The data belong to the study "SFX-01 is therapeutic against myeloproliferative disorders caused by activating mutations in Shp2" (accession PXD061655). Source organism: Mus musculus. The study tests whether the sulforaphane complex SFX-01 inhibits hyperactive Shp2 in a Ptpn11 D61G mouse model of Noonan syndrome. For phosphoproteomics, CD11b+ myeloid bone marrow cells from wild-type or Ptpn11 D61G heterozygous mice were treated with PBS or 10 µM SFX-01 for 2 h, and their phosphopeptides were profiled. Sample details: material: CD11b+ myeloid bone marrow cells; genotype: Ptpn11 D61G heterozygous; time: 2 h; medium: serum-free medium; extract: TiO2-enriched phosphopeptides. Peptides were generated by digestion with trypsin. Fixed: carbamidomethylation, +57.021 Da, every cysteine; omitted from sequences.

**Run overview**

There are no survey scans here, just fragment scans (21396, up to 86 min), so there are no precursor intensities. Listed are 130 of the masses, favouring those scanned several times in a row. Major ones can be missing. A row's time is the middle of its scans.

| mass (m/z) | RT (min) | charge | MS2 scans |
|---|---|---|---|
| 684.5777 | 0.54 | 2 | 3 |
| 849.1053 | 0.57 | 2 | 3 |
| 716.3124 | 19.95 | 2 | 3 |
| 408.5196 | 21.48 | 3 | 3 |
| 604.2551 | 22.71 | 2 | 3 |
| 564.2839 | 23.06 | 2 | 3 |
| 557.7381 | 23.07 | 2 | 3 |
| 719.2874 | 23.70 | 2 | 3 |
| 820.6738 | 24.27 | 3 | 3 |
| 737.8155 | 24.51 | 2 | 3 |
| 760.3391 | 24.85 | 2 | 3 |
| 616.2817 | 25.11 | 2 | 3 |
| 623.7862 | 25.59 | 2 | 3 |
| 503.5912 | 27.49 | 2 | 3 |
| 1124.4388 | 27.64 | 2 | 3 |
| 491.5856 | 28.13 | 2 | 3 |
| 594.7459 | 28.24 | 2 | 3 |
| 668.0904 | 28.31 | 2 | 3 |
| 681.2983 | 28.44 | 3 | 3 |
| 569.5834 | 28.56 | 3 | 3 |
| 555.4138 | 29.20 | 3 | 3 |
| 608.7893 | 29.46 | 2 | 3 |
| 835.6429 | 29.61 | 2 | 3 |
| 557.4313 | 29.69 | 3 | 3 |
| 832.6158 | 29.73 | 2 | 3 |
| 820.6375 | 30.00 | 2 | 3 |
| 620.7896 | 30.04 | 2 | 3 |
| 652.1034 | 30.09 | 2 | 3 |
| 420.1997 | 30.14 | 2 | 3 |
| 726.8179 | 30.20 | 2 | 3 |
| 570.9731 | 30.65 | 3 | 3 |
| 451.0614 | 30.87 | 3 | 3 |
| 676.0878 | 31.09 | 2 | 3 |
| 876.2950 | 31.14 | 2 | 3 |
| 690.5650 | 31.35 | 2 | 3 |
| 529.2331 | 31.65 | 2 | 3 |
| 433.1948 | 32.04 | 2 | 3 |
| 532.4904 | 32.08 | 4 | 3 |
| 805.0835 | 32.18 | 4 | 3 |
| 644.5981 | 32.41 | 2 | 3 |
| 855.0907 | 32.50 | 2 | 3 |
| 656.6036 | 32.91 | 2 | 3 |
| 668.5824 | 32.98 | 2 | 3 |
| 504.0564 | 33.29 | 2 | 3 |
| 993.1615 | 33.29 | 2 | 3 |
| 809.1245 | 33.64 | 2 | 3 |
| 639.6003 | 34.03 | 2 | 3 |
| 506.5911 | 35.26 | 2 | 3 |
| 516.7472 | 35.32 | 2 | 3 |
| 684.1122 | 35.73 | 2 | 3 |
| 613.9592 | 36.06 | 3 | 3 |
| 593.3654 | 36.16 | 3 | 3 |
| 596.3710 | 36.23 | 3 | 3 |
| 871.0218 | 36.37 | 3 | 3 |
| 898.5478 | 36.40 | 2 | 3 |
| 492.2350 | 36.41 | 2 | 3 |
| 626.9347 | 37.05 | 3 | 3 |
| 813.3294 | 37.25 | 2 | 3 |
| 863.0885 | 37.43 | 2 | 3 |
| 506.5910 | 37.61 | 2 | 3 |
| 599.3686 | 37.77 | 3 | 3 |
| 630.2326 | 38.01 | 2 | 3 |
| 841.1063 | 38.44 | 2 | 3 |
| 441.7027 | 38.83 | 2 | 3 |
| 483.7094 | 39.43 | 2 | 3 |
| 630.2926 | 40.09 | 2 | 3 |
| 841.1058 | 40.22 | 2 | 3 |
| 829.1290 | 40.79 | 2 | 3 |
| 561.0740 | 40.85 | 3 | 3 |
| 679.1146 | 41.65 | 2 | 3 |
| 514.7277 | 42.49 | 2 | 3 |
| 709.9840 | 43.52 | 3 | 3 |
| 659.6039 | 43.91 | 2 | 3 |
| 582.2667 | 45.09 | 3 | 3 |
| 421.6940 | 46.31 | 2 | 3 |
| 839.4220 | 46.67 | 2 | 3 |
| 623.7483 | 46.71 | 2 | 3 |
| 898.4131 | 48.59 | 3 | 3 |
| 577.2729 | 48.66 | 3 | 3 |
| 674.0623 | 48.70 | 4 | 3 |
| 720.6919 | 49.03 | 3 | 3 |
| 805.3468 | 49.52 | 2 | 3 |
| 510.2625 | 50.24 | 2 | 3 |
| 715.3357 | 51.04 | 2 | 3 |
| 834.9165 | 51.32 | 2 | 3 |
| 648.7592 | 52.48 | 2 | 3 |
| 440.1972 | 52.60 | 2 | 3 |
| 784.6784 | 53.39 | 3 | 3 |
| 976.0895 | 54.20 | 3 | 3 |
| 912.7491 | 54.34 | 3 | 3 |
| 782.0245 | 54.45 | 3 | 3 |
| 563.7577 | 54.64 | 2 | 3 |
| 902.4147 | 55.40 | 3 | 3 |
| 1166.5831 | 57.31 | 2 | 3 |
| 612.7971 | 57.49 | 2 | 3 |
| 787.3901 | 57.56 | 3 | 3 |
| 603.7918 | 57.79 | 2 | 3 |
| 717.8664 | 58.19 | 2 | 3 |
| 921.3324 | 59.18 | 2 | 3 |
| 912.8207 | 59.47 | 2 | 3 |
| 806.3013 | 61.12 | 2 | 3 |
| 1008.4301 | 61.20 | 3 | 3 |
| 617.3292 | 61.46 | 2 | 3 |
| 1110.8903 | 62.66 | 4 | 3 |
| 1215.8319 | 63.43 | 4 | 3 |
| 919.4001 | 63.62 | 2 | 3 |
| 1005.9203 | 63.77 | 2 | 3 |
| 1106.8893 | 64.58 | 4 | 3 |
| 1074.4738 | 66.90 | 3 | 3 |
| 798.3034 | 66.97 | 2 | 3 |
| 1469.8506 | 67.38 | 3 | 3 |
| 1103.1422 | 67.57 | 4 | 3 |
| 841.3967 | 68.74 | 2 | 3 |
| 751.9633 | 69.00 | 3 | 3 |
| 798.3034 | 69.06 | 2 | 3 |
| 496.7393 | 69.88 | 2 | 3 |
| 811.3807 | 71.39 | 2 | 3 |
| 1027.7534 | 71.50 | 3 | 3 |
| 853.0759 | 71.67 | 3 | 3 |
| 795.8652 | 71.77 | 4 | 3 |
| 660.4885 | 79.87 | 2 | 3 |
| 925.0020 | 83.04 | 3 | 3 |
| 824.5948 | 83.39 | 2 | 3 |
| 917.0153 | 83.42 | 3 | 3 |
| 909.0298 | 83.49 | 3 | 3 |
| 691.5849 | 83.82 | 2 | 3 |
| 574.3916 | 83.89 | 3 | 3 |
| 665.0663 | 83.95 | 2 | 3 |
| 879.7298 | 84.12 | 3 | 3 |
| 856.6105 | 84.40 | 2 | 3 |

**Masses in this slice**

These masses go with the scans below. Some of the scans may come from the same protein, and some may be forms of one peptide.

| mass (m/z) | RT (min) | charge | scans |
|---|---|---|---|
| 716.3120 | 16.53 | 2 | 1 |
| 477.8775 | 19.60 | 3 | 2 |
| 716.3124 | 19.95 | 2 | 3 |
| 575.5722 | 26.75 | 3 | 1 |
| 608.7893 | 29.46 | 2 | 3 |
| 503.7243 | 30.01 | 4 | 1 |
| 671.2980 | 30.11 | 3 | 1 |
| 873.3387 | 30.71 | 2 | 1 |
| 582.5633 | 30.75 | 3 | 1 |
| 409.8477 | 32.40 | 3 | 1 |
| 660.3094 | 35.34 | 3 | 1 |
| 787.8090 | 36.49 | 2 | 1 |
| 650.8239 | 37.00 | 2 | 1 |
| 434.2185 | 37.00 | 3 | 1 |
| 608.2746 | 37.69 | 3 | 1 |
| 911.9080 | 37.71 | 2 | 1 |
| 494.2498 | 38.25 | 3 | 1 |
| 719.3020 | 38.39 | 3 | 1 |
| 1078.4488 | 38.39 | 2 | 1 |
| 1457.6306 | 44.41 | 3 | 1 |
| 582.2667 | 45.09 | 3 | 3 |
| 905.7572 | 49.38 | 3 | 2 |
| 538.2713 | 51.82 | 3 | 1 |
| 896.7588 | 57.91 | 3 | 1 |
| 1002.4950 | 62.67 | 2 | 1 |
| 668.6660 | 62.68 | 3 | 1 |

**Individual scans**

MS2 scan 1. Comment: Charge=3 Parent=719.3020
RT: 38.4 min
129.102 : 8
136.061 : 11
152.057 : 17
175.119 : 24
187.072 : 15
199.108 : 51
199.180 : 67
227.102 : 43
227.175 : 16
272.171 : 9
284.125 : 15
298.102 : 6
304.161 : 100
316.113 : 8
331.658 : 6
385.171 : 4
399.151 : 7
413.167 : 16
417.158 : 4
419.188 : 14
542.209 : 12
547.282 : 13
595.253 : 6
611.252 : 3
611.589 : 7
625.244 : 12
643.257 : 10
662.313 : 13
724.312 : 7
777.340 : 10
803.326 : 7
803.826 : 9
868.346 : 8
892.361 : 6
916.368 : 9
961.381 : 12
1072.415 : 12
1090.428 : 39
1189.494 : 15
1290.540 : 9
Putative peptide: LLPEGEETVES[Phospho]DDDKDER
ID confidence: 0.99
Protein: UPF0690 protein C1orf52 homolog (Q9CWU4)
Fragment matches: y1 (175.119), internal-EG (187.072), internal-PE-CO (199.108), a2 (199.180), internal-PE (227.102), b2 (227.175), internal-PEG (284.125), internal-EGE-H2O (298.102), y2 (304.161), internal-EGE (316.113), y5 2+ (331.658), internal-PEGE (413.167), internal-GEET (417.158), y3 (419.188), internal-PEGEE (542.209), y4 (547.282), y10-H3PO4 2+ (595.253), internal-PEGEET (643.257), y5 (662.313), y6 (777.340), y14-H3PO4 2+ (803.326), y14-H3PO4 2+ isotope (803.826), y7 (892.361), y16-H3PO4 2+ (916.368), y8-H3PO4 (961.381), y9-H3PO4 (1090.428), y10-H3PO4 (1189.494), y11-H3PO4 (1290.540)

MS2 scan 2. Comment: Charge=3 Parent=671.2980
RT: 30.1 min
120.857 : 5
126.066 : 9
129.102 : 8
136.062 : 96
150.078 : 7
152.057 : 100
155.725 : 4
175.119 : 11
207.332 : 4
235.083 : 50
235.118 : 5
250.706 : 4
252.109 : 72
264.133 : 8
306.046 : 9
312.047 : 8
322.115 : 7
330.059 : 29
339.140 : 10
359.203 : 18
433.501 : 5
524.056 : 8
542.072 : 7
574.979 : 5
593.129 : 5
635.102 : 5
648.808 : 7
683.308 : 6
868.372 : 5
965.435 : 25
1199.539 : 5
Putative peptide: NHSPLS[Phospho]PPHPNHEEPSR
ID confidence: 0.95
Protein: Lymphocyte cytosolic protein 2 (Lcp2, Q60787)
Fragment matches: y1 (175.119), b2-NH3 (235.083), b2 (252.109), b3-NH3 (322.115), b3 (339.140), y3 (359.203), y11 2+ (648.808), y12-H3PO4 2+ (683.308), y8 (965.435), y10 (1199.539)

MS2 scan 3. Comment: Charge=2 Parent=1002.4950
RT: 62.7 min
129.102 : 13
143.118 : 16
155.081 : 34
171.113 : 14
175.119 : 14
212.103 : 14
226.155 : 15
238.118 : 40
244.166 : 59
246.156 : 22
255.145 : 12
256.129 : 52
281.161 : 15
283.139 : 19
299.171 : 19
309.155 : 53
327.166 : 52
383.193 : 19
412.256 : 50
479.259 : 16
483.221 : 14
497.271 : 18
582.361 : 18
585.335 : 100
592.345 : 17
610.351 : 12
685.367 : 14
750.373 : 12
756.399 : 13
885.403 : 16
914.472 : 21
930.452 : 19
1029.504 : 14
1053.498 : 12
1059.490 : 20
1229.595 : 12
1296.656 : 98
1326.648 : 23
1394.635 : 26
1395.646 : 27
Putative peptide: GLLPGTAPGLDSAAGFS[Phospho]PAPK
ID confidence: 0.90
Protein: Cyclin-L2 (Ccnl2, Q9JJA7)
Fragment matches: y1-H2O (129.102), a2 (143.118), b2 (171.113), y2-H2O (226.155), internal-PGT-H2O (238.118), y2 (244.166), internal-PGT (256.129), internal-PGTA (327.166), internal-PGLD (383.193), y4 (412.256), a7 (582.361), b7-H2O (592.345), b7 (610.351), y7-H3PO4 (685.367), y8-H3PO4 (756.399), y10-H3PO4 (914.472), y11-H3PO4 (1029.504), y14-H3PO4 (1296.656), y14 (1394.635), y14 isotope (1395.646)

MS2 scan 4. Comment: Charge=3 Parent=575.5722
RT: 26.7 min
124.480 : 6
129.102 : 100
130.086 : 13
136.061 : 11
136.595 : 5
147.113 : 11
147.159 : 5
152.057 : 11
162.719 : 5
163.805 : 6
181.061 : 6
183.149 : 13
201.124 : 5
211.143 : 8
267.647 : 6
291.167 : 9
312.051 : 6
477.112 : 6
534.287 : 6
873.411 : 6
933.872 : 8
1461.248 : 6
Putative peptide: KVELS[Phospho]ES[Phospho]EEDKGSK
ID confidence: 0.60
Protein: Serine/arginine repetitive matrix protein 1 (Srrm1, Q52KI8), if the peptide is right
Fragment matches: y1-H2O (129.102), y1-NH3 (130.086), y1 (147.113), b2-NH3 (211.143), y5 2+ (267.647), y3 (291.167), y5 (534.287)

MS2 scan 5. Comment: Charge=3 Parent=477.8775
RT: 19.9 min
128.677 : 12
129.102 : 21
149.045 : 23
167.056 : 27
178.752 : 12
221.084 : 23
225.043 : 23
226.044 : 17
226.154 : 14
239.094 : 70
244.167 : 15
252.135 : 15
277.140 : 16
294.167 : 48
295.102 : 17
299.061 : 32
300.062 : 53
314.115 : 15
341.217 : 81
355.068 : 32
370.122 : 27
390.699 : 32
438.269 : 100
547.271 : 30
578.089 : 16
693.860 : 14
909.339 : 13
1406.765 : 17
Putative peptide: HRPSS[Phospho]PAT[Phospho]PPPK
ID confidence: 0.70
Other contenders: HRPS[Phospho]SPAT[Phospho]PPPK (confidence 0.15); HRPS[Phospho]S[Phospho]PATPPPK (confidence 0.05)
The fragments leave the site open.
Protein: Serine/arginine repetitive matrix protein 1 (Srrm1, Q52KI8)
Fragment matches for the first candidate: y1-H2O (129.102), y2-H2O (226.154), y2 (244.167), b2-NH3 (277.140), b2 (294.167), y3 (341.217), y4 (438.269), b5-H3PO4 (547.271)

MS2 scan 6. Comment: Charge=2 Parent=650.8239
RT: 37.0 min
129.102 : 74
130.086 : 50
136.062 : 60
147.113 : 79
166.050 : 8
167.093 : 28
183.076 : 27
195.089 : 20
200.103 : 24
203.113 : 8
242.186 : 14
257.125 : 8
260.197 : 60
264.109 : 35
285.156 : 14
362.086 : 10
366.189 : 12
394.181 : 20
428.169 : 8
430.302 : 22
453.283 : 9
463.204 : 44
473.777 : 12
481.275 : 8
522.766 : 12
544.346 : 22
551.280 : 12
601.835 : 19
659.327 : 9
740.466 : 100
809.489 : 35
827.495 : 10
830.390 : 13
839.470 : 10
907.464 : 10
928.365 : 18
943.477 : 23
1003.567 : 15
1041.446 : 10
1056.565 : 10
Putative peptide: AQGHS[Phospho]PVNGLLK
ID confidence: 0.99
Protein: Cyclin-L2 (Ccnl2, Q9JJA7)
Fragment matches: y1-H2O (129.102), y1-NH3 (130.086), y1 (147.113), internal-GH-CO (167.093), b2-NH3 (183.076), internal-GH (195.089), b2 (200.103), y2-H2O (242.186), b3 (257.125), y2 (260.197), internal-NGL (285.156), internal-GHS[Phospho] (362.086), a4 (366.189), b4 (394.181), y4 (430.302), b5-H3PO4 (463.204), y9-H3PO4 2+ (473.777), internal-PVNGL (481.275), y9 2+ (522.766), y5 (544.346), y10 2+ (551.280), parent-H3PO4 2+ (601.835), b7-H3PO4 (659.327), y7 (740.466), y8-H3PO4 (809.489), b9-H3PO4 (830.390), y8 (907.464), b9 (928.365), b10-H3PO4 (943.477), y10-H3PO4 (1003.567), b10 (1041.446), b11-H3PO4 (1056.565)

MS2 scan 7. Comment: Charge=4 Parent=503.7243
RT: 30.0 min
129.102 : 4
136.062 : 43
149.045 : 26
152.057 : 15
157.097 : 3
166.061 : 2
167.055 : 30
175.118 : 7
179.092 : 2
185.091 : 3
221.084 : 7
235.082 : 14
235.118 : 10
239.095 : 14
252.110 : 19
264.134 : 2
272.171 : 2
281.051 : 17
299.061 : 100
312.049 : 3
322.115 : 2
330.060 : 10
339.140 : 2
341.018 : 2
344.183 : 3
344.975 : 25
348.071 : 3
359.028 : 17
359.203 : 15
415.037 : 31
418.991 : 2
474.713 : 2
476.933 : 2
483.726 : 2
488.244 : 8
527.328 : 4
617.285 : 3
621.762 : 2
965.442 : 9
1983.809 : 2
Same neutral mass as scan 2, at another charge and at about the same time. The peaks in common include that scan's b2, b3, y1, y3 and y8.
Putative peptide: NHSPLS[Phospho]PPHPNHEEPSR
ID confidence: 0.90
Protein: Lymphocyte cytosolic protein 2 (Lcp2, Q60787)
Fragment matches: y1 (175.118), b2-NH3 (235.082), b2 (252.110), b3-NH3 (322.115), b3 (339.140), y3 (359.203), y8-NH3 2+ (474.713), y4 (488.244), y5 (617.285), y8 (965.442)

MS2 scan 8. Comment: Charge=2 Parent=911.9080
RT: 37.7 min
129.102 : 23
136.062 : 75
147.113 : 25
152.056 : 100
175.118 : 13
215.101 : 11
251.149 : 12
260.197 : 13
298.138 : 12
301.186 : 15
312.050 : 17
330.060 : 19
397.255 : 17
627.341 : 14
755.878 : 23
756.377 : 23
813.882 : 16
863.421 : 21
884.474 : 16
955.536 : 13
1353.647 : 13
Putative peptide: VDLS[Phospho]DEEAKETEHLK
ID confidence: 0.99
Protein: DNA polymerase delta subunit 3 (Pold3, Q9EQ28)
Fragment matches: y1-H2O (129.102), y1 (147.113), b2 (215.101), y2 (260.197), y3 (397.255), y5 (627.341), y13-H3PO4 2+ (755.878), y6 (756.377), y7 (884.474), y8 (955.536)

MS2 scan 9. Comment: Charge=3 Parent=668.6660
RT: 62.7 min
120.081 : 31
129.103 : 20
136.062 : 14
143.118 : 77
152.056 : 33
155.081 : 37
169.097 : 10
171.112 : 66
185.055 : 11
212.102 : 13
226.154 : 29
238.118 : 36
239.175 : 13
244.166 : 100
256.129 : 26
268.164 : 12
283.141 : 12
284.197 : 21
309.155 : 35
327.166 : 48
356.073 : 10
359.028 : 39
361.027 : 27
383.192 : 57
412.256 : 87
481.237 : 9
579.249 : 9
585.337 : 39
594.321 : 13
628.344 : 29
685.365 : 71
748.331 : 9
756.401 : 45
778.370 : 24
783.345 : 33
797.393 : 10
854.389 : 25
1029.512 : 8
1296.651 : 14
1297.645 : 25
Same neutral mass as scan 3, at another charge and at about the same time. Recurring here: scan 3's b2, y2 and y4.
Putative peptide: GLLPGTAPGLDSAAGFS[Phospho]PAPK
ID confidence: 0.99
Protein: Cyclin-L2 (Ccnl2, Q9JJA7)
Fragment matches: imm. F (120.081), y1-H2O (129.103), a2 (143.118), internal-PG (155.081), internal-AP (169.097), b2 (171.112), y2-H2O (226.154), internal-PGT-H2O (238.118), y2 (244.166), internal-PGT (256.129), internal-LPG (268.164), b3 (284.197), internal-PGTA (327.166), internal-PGLD (383.192), y4 (412.256), internal-PGTAPG (481.237), y5 (579.249), y6-H3PO4 (628.344), y7-H3PO4 (685.365), y8-H3PO4 (756.401), y7 (783.345), y8 (854.389), y14-H3PO4 (1296.651)

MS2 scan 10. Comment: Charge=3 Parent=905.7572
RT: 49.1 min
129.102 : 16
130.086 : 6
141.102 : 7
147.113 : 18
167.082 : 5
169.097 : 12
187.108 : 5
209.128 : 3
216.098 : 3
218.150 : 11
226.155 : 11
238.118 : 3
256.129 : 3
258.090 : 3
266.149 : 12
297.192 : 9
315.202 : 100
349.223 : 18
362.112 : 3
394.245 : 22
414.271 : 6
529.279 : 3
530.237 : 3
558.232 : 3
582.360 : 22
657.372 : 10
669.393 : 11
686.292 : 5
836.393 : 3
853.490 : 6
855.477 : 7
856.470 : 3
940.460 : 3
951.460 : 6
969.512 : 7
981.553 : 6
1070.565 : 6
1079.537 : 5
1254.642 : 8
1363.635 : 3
Putative peptide: KPPAPPS[Phospho]PVQSQS[Phospho]PSTNWSPAVPAK
ID confidence: 0.85
Other contenders: KPPAPPS[Phospho]PVQS[Phospho]QSPSTNWSPAVPAK (confidence 0.10)
The fragments leave the site open.
Protein: Serine/arginine repetitive matrix protein 1 (Srrm1, Q52KI8)
Fragment matches for the first candidate: y1-H2O (129.102), y1-NH3 (130.086), internal-PA-CO (141.102), y1 (147.113), internal-PA (169.097), b2-NH3 (209.128), internal-QS (216.098), y2 (218.150), b2 (226.155), internal-SPA-H2O (238.118), internal-SPA (256.129), internal-PPA (266.149), y3-H2O (297.192), y3 (315.202), internal-PPS[Phospho] (362.112), b4 (394.245), y4 (414.271), internal-PPS[Phospho]PV (558.232), y6 (582.360), b7-H3PO4 (657.372), y7 (669.393), internal-PPS[Phospho]PVQ (686.292), b9-H3PO4 (853.490), y8 (855.477), b9 (951.460), y9 (969.512), b10-H3PO4 (981.553), y10 (1070.565), b10 (1079.537), y12 (1254.642), b13-H3PO4 (1363.635)

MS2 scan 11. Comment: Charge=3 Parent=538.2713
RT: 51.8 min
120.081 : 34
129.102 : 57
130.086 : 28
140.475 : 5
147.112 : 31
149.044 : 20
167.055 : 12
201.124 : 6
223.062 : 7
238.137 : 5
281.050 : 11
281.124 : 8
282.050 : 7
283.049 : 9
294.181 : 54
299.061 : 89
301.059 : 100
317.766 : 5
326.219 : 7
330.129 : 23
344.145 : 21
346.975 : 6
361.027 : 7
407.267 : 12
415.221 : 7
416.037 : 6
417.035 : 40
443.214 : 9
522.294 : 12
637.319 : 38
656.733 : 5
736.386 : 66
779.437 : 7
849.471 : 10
Putative peptide: KKS[Phospho]PNELVDDLFK
ID confidence: 0.99
Protein: NSFL1 cofactor p47 (Nsfl1c, Q9CZ44)
Fragment matches: imm. F (120.081), b2 2+ (129.102), y1-NH3 (130.086), y1 (147.112), y2 (294.181), b3-H3PO4 (326.219), internal-VDD (330.129), internal-DDL (344.145), y3 (407.267), internal-LVDD (443.214), y4 (522.294), y5 (637.319), y6 (736.386), b7-H3PO4 (779.437), y7 (849.471)

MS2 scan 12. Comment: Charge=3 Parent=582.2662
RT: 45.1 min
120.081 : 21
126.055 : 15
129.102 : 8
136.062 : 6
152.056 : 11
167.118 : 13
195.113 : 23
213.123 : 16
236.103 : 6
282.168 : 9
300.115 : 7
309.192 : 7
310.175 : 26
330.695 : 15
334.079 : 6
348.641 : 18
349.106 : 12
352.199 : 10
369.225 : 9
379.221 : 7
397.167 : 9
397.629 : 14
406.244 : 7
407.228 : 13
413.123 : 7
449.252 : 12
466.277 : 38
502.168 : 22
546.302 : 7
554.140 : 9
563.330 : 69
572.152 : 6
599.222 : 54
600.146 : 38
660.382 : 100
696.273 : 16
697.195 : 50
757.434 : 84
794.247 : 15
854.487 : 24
Putative peptide: S[Phospho]PS[Phospho]PAPPPPPPPPPPR
ID confidence: 0.99
Protein: Serine/arginine repetitive matrix protein 1 (Srrm1, Q52KI8)
Fragment matches: internal-PP-CO (167.118), internal-PP (195.113), y5 2+ (282.168), y6 2+ (330.695), b3-H3PO4 (334.079), y3-NH3 (352.199), y3 (369.225), y7 2+ (379.221), y4-NH3 (449.252), y4 (466.277), b5-H3PO4 (502.168), y5-NH3 (546.302), y5 (563.330), a5 (572.152), b6-H3PO4 (599.222), b5 (600.146), y6 (660.382), b7-H3PO4 (696.273), b6 (697.195), y7 (757.434), b7 (794.247), y8 (854.487)

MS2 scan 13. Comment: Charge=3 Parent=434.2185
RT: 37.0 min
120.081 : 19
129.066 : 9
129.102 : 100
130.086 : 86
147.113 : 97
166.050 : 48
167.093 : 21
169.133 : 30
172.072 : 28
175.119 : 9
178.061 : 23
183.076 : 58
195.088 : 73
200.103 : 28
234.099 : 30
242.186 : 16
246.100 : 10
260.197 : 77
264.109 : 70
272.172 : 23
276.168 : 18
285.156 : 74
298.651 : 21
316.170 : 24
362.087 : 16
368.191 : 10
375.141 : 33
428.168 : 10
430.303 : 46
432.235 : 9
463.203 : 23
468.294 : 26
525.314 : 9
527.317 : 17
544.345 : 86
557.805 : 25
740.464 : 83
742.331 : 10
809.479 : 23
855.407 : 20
The same neutral mass as scan 6, in a different charge state and at about the same time. Recurring here: scan 6's b2, y1, y2, y4, y5 and y7.
Putative peptide: AQGHS[Phospho]PVNGLLK
ID confidence: 0.99
Protein: Cyclin-L2 (Ccnl2, Q9JJA7)
Fragment matches: y1-H2O (129.102), y1-NH3 (130.086), y1 (147.113), internal-GH-CO (167.093), internal-NG (172.072), b2-NH3 (183.076), internal-GH (195.088), b2 (200.103), y2-H2O (242.186), y2 (260.197), internal-NGL (285.156), internal-GHS[Phospho] (362.087), internal-PVNG (368.191), y4 (430.303), b5-H3PO4 (463.203), y5-NH3 (527.317), y5 (544.345), y7 (740.464)

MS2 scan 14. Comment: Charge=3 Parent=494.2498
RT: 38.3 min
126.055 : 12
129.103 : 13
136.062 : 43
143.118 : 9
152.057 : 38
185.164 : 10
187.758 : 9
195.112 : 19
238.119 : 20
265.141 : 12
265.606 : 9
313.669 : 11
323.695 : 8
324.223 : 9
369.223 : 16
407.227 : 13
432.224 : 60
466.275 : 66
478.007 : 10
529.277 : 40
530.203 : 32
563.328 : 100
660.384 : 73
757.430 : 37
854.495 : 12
Relative to scan 12, the neutral mass is about 264.05 Da lighter. Recurring here: that scan's y3, y4, y5, y6, y7 and y8. Moved by the same mass: that scan's b7 to 530.203 (b5 here).
Putative peptide: S[Phospho]PAPPPPPPPPPPR
ID confidence: 0.99
Protein: Serine/arginine repetitive matrix protein 1 (Srrm1, Q52KI8)
Fragment matches: internal-PP (195.112), b3-H3PO4 (238.119), y3 (369.223), b5-H3PO4 (432.224), y4 (466.275), b6-H3PO4 (529.277), b5 (530.203), y5 (563.328), y6 (660.384), y7 (757.430), y8 (854.495)

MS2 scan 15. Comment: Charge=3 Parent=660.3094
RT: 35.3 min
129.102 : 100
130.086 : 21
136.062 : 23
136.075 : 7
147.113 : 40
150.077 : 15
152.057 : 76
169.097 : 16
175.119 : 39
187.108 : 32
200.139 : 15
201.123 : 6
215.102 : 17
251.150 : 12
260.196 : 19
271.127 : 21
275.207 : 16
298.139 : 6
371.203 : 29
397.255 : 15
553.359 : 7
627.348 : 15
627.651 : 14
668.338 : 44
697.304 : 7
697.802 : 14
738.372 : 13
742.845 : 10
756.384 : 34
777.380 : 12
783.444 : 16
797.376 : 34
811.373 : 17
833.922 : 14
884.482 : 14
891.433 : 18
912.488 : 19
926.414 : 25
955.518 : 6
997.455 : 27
Against scan 8, the neutral mass is about 156.10 Da heavier. The peaks in common include scan 8's y1, y2, y3, y5, y6, y7 and y8. Shifted by that mass: that scan's b2 to 371.203 (b3 here).
Putative peptide: RVDLS[Phospho]DEEAKETEHLK
ID confidence: 0.99
Protein: DNA polymerase delta subunit 3 (Pold3, Q9EQ28)
Fragment matches: y1-H2O (129.102), y1-NH3 (130.086), y1 (147.113), internal-VD-CO (187.108), internal-AK (200.139), internal-VD (215.102), internal-HL (251.150), y2 (260.196), b3 (371.203), y3 (397.255), y5 (627.348), parent-H3PO4 3+ (627.651), b6-H3PO4 (668.338), y6-H2O (738.372), b13-H3PO4 2+ (742.845), y6 (756.384), b7-H3PO4 (797.376), b14-H3PO4 2+ (811.373), y7 (884.482), b8-H3PO4 (926.414), y8 (955.518), b9-H3PO4 (997.455)

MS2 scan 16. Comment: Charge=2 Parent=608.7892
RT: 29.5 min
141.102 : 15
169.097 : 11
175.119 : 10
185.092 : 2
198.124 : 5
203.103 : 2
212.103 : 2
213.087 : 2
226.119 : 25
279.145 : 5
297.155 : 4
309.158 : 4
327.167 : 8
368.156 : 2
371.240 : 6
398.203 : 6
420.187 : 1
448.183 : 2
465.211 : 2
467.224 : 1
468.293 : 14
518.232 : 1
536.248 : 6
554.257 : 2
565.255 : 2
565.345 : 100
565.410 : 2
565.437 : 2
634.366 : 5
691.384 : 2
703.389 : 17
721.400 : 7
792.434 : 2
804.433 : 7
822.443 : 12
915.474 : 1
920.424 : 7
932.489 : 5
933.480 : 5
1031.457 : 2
Putative peptide: APQTSS[Phospho]PPPVR
ID confidence: 0.90
Other contenders: APQTS[Phospho]SPPPVR (confidence 0.05)
The fragments leave the site open.
Protein: Serine/arginine repetitive matrix protein 1 (Srrm1, Q52KI8)
Fragment matches for the first candidate: a2 (141.102), b2 (169.097), y1 (175.119), internal-PQ-CO (198.124), internal-PQ (226.119), b3-H2O (279.145), b3 (297.155), internal-PQT-H2O (309.158), internal-PQT (327.167), y3 (371.240), b4 (398.203), b5-H2O (467.224), y4 (468.293), b6-H3PO4 (554.257), y5 (565.345), y6-H3PO4 (634.366), y7-H3PO4 (721.400), y8-H3PO4 (822.443), y8 (920.424), y9-NH3 (1031.457)

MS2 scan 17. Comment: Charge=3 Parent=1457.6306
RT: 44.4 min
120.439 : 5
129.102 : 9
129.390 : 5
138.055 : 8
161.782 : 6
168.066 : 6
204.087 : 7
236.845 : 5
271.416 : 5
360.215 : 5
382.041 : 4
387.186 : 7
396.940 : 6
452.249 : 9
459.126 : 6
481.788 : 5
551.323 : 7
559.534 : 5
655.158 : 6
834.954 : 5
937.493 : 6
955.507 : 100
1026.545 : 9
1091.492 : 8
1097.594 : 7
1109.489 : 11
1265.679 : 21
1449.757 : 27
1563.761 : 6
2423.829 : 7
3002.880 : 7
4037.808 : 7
Putative peptide: VKLDDDS[Phospho]EEDEESRECQESTSSVANPSPAAAPPSVAVEEK selected as M+2
ID confidence: 0.25
Other contenders: VKLDDDSEEDEESRECQESTSS[Phospho]VANPSPAAAPPSVAVEEK selected as M+2 (confidence 0.05); VKLDDDSEEDEESRECQES[Phospho]TSSVANPSPAAAPPSVAVEEK selected as M+2 (confidence 0.05); VKLDDDSEEDEESRECQESTS[Phospho]SVANPSPAAAPPSVAVEEK selected as M+2 (confidence 0.05)
The fragments leave the site open.
Protein: Splicing factor, suppressor of white-apricot homolog (Sfswap, Q3USH5), if the peptide is right
Fragment matches for the first candidate: y1-H2O (129.102), y3-H2O (387.186), internal-PPSVA (452.249), y9-H2O (937.493), y9 (955.507), y10 (1026.545), y11 (1097.594), y13 (1265.679), y15 (1449.757)

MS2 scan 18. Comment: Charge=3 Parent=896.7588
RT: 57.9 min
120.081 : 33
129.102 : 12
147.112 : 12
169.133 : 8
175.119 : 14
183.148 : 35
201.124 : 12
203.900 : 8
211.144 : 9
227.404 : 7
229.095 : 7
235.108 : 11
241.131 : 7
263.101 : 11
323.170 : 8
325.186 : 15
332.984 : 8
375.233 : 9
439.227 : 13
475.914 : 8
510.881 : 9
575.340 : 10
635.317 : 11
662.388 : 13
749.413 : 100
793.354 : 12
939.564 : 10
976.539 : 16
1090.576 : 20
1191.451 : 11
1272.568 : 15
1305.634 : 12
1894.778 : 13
Putative peptide: FDGSETRPFS[Phospho]PSPLNNISSTVTVR
ID confidence: 0.50
Other contenders: FDGSETRPFSPS[Phospho]PLNNISSTVTVR (confidence 0.35)
The fragments leave the site open.
Protein: Telomere-associated protein RIF1 (Rif1, Q6PR54)
Fragment matches for the first candidate: imm. F (120.081), y1 (175.119), internal-PL-CO (183.148), internal-IS (201.124), internal-PL (211.144), a2 (235.108), b2 (263.101), internal-PLN (325.186), y3 (375.233), internal-PLNN (439.227), y6 (662.388), y7 (749.413), b7 (793.354), y9 (976.539), y10 (1090.576)

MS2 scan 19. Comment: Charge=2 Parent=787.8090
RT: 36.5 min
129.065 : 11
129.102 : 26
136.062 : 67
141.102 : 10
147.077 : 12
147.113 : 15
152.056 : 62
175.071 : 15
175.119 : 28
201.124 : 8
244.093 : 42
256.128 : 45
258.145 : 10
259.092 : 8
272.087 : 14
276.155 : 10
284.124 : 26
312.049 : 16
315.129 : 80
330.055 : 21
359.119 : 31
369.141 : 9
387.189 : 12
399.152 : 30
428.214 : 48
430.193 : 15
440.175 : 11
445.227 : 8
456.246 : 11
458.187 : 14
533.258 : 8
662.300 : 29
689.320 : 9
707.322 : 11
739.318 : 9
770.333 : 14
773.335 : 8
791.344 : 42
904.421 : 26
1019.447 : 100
Putative peptide: SSDS[Phospho]VDIEEQEEK
ID confidence: 0.90
Protein: Telomere-associated protein RIF1 (Rif1, Q6PR54)
Fragment matches: y1-H2O (129.102), a2 (147.077), y1 (147.113), b2 (175.071), y2-H2O (258.145), b3-H2O (272.087), y2 (276.155), b4-H3PO4 (359.119), y3-H2O (387.189), b5-H3PO4 (458.187), y4 (533.258), y5 (662.300), y6-H2O (773.335), y6 (791.344), y7 (904.421), y8 (1019.447)

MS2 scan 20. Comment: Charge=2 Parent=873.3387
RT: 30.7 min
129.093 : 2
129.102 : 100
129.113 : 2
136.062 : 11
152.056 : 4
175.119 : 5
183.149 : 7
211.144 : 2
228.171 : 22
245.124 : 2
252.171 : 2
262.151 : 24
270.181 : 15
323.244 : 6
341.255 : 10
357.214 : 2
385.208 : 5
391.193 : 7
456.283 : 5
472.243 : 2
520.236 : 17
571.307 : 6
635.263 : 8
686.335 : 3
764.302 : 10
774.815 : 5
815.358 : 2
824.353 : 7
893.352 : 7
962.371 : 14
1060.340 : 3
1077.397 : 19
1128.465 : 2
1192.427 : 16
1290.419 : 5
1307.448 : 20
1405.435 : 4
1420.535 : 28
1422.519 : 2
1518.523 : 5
Putative peptide: VKLDDDS[Phospho]EEDEESR
ID confidence: 0.99
Protein: Splicing factor, suppressor of white-apricot homolog (Sfswap, Q3USH5)
Fragment matches: imm. R (129.113), y1 (175.119), b2-NH3 (211.144), b2 (228.171), y2-NH3 (245.124), y2 (262.151), b3-H2O (323.244), b3 (341.255), internal-KLD (357.214), y3 (391.193), b4 (456.283), internal-KLDD (472.243), y4 (520.236), b5 (571.307), y5 (635.263), b6 (686.335), y6 (764.302), y13-H3PO4 2+ (774.815), parent-H3PO4 2+ (824.353), y7 (893.352), y8-H3PO4 (962.371), y8 (1060.340), y9-H3PO4 (1077.397), b10-H3PO4 (1128.465), y10-H3PO4 (1192.427), y11-H3PO4 (1307.448), y11 (1405.435), y12-H3PO4 (1420.535), y12 (1518.523)

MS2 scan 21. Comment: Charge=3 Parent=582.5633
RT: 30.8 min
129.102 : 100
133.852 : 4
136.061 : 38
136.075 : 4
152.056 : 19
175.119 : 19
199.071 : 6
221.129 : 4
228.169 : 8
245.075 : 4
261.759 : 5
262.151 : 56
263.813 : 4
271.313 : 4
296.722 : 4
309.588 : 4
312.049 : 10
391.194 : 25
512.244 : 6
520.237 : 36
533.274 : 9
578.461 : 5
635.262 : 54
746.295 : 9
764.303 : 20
The same neutral mass as scan 20, in a different charge state and at about the same time. The peaks in common include scan 20's b2, y1, y2, y3, y4, y5 and y6.
Putative peptide: VKLDDDS[Phospho]EEDEESR
ID confidence: 0.98
Protein: Splicing factor, suppressor of white-apricot homolog (Sfswap, Q3USH5)
Fragment matches: y1 (175.119), b2 (228.169), internal-ED (245.075), y2 (262.151), y3 (391.194), y4 (520.237), y5 (635.262), y6-H2O (746.295), y6 (764.303)

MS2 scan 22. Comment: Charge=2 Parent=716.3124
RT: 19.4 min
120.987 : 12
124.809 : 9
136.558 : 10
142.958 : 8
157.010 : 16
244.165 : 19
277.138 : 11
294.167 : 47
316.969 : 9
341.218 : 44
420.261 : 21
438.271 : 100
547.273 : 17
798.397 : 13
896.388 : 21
Putative peptide: HRPSS[Phospho]PAT[Phospho]PPPK
ID confidence: 0.75
Other contenders: HRPS[Phospho]SPAT[Phospho]PPPK (confidence 0.15)
The fragments leave the site open.
Protein: Serine/arginine repetitive matrix protein 1 (Srrm1, Q52KI8)
Fragment matches for the first candidate: y2 (244.165), b2-NH3 (277.138), b2 (294.167), y3 (341.218), y4-H2O (420.261), y4 (438.271), b5-H3PO4 (547.273), b8-H3PO4 (896.388)

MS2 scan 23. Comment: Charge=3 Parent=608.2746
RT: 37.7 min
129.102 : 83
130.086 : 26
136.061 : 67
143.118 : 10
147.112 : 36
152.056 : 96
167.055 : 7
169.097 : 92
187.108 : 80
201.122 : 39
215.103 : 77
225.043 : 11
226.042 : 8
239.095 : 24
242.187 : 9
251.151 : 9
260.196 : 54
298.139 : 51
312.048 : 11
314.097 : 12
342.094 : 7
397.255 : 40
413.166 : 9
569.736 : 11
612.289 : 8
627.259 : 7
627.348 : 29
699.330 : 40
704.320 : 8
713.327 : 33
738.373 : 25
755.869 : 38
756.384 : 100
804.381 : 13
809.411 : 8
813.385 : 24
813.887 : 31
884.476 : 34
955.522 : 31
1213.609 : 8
Same neutral mass as scan 8, in a different charge state and at about the same time. Shared peaks include that scan's b2, y1, y2, y3, y5, y6, y7 and y8.
Putative peptide: VDLS[Phospho]DEEAKETEHLK
ID confidence: 0.99
Protein: DNA polymerase delta subunit 3 (Pold3, Q9EQ28)
Fragment matches: y1-H2O (129.102), y1-NH3 (130.086), y1 (147.112), a2 (187.108), b2 (215.103), y2-H2O (242.187), internal-HL (251.151), y2 (260.196), y3 (397.255), y5 (627.348), y12-H3PO4 2+ (699.330), y6-H2O (738.373), y13-H3PO4 2+ (755.869), y6 (756.384), y14-H3PO4 2+ (813.385), y14-H3PO4 2+ isotope (813.887), y7 (884.476), y8 (955.522), y10 (1213.609)

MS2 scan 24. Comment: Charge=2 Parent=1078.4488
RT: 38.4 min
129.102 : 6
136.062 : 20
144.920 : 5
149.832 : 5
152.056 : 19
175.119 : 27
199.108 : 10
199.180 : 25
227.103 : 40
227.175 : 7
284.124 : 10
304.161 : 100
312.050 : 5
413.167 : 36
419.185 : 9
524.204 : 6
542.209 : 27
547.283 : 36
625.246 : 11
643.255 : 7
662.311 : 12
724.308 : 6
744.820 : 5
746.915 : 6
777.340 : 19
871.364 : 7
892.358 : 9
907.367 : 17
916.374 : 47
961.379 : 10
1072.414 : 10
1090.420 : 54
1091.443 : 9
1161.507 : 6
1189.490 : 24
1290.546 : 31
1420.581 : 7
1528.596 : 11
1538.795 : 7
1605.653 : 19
Same neutral mass as scan 1, at another charge and at about the same time. Shared peaks include scan 1's b2, y1, y2, y3, y4, y5, y6 and y7.
Putative peptide: LLPEGEETVES[Phospho]DDDKDER
ID confidence: 0.99
Protein: UPF0690 protein C1orf52 homolog (Q9CWU4)
Fragment matches: y1 (175.119), internal-PE-CO (199.108), a2 (199.180), internal-PE (227.103), b2 (227.175), internal-PEG (284.124), y2 (304.161), internal-PEGE (413.167), y3 (419.185), internal-PEGEE (542.209), y4 (547.283), internal-PEGEET (643.255), y5 (662.311), y6 (777.340), y7 (892.358), y16-H3PO4 2+ (916.374), y8-H3PO4 (961.379), y9-H3PO4 (1090.420), y10-H3PO4 (1189.490), y11-H3PO4 (1290.546), y14-H3PO4 (1605.653)

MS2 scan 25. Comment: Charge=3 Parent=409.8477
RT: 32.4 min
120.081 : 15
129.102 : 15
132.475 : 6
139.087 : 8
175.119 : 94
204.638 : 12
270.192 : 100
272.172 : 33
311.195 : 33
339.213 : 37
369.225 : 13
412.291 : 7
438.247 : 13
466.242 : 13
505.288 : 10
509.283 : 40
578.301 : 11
Putative peptide: RLS[Phospho]PSAS[Phospho]PPR
ID confidence: 0.95
Protein: Serine/arginine repetitive matrix protein 1 (Srrm1, Q52KI8)
Fragment matches: y1 (175.119), b2 (270.192), y2 (272.172), b3-H3PO4 (339.213), y3 (369.225), y4-H3PO4 (438.247), y5-H3PO4 (509.283)

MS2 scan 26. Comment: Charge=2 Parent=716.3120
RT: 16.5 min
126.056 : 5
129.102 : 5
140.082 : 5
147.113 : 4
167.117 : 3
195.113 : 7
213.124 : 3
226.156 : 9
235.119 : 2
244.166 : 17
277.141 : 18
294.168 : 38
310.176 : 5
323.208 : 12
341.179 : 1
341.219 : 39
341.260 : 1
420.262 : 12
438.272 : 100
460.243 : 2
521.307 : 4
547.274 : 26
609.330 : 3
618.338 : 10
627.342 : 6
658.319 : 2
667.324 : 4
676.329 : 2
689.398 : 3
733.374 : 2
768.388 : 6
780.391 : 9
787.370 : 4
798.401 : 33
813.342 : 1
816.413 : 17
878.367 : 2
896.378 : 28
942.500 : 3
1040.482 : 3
Putative peptide: HRPSS[Phospho]PAT[Phospho]PPPK
ID confidence: 0.80
Other contenders: HRPS[Phospho]SPAT[Phospho]PPPK (confidence 0.20)
The fragments leave the site open.
Protein: Serine/arginine repetitive matrix protein 1 (Srrm1, Q52KI8)
Fragment matches for the first candidate: y1-H2O (129.102), y1 (147.113), internal-PP-CO (167.117), internal-PP (195.113), y2-H2O (226.156), y2 (244.166), b2-NH3 (277.141), b2 (294.168), y3-H2O (323.208), y3 (341.219), y4-H2O (420.262), y4 (438.272), b4-H2O (460.243), y5-H3PO4 (521.307), b5-H3PO4 (547.274), parent-H3PO4 2+ (667.324), y7-H3PO4 (689.398), y7 (787.370), b7 (813.342), b8-H3PO4 (896.378), y10-H3PO4 (1040.482)

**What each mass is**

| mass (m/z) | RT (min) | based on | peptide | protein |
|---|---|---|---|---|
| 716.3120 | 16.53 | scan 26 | HRPSS[Phospho]PAT[Phospho]PPPK (site uncertain) | Srrm1 |
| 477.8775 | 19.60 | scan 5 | HRPSS[Phospho]PAT[Phospho]PPPK (site uncertain) | Srrm1 |
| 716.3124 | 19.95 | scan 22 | HRPSS[Phospho]PAT[Phospho]PPPK (site uncertain) | Srrm1 |
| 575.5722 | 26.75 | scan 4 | KVELS[Phospho]ES[Phospho]EEDKGSK (uncertain) | Srrm1, if the peptide is right |
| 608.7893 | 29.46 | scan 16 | APQTSS[Phospho]PPPVR (site uncertain) | Srrm1 |
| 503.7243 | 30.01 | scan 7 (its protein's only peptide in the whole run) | NHSPLS[Phospho]PPHPNHEEPSR | Lcp2 (rests on one peptide) |
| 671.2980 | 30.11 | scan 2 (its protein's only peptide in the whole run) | NHSPLS[Phospho]PPHPNHEEPSR | Lcp2 (rests on one peptide) |
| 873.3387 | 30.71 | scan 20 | VKLDDDS[Phospho]EEDEESR | Sfswap |
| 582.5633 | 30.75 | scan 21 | VKLDDDS[Phospho]EEDEESR | Sfswap |
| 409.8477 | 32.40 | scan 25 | RLS[Phospho]PSAS[Phospho]PPR | Srrm1 |
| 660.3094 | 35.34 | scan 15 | RVDLS[Phospho]DEEAKETEHLK | Pold3 |
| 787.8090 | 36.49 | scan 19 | SSDS[Phospho]VDIEEQEEK | Rif1 |
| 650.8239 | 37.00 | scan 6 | AQGHS[Phospho]PVNGLLK | Ccnl2 |
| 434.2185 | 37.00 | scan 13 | AQGHS[Phospho]PVNGLLK | Ccnl2 |
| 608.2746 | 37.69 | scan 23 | VDLS[Phospho]DEEAKETEHLK | Pold3 |
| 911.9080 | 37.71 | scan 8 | VDLS[Phospho]DEEAKETEHLK | Pold3 |
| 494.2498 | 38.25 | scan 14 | S[Phospho]PAPPPPPPPPPPR | Srrm1 |
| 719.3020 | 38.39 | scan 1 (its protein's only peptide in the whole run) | LLPEGEETVES[Phospho]DDDKDER | UPF0690 protein C1orf52 homolog (Q9CWU4) (rests on one peptide) |
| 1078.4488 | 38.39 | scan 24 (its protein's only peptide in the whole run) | LLPEGEETVES[Phospho]DDDKDER | UPF0690 protein C1orf52 homolog (Q9CWU4) (rests on one peptide) |
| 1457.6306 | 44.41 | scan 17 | VKLDDDS[Phospho]EEDEESRECQESTSSVANPSPAAAPPSVAVEEK selected as M+2 (only a guess) | Sfswap, if the peptide is right |
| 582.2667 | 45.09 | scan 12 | S[Phospho]PS[Phospho]PAPPPPPPPPPPR | Srrm1 |
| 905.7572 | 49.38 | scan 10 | KPPAPPS[Phospho]PVQSQS[Phospho]PSTNWSPAVPAK (site uncertain) | Srrm1 |
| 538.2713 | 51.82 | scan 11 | KKS[Phospho]PNELVDDLFK | Nsfl1c |
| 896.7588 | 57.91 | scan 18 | FDGSETRPFS[Phospho]PSPLNNISSTVTVR (site uncertain) | Rif1 |
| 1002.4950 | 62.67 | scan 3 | GLLPGTAPGLDSAAGFS[Phospho]PAPK | Ccnl2 |
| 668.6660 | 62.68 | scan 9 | GLLPGTAPGLDSAAGFS[Phospho]PAPK | Ccnl2 |

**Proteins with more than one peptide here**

- Scans 3, 6, 9 and 13: 2 peptides of Cyclin-L2 (Ccnl2, Q9JJA7). These scans cover residues 312-332 and 362-373 of its 518 residues.
- Scans 5, 10, 12, 14, 16, 22, 25 and 26: 6 peptides of Serine/arginine repetitive matrix protein 1 (Srrm1, Q52KI8). These scans cover residues 385-394, 397-408, 572-587, 709-719 and 804-828 of its 946 residues. Scan 4 may belong here too.
- Scans 8, 15 and 23: 2 peptides of DNA polymerase delta subunit 3 (Pold3, Q9EQ28). These scans cover residues 302-317 of its 462 residues.
- Scans 18 and 19: 2 peptides of Telomere-associated protein RIF1 (Rif1, Q6PR54). These scans cover residues 1222-1245 and 1562-1574 of its 2419 residues.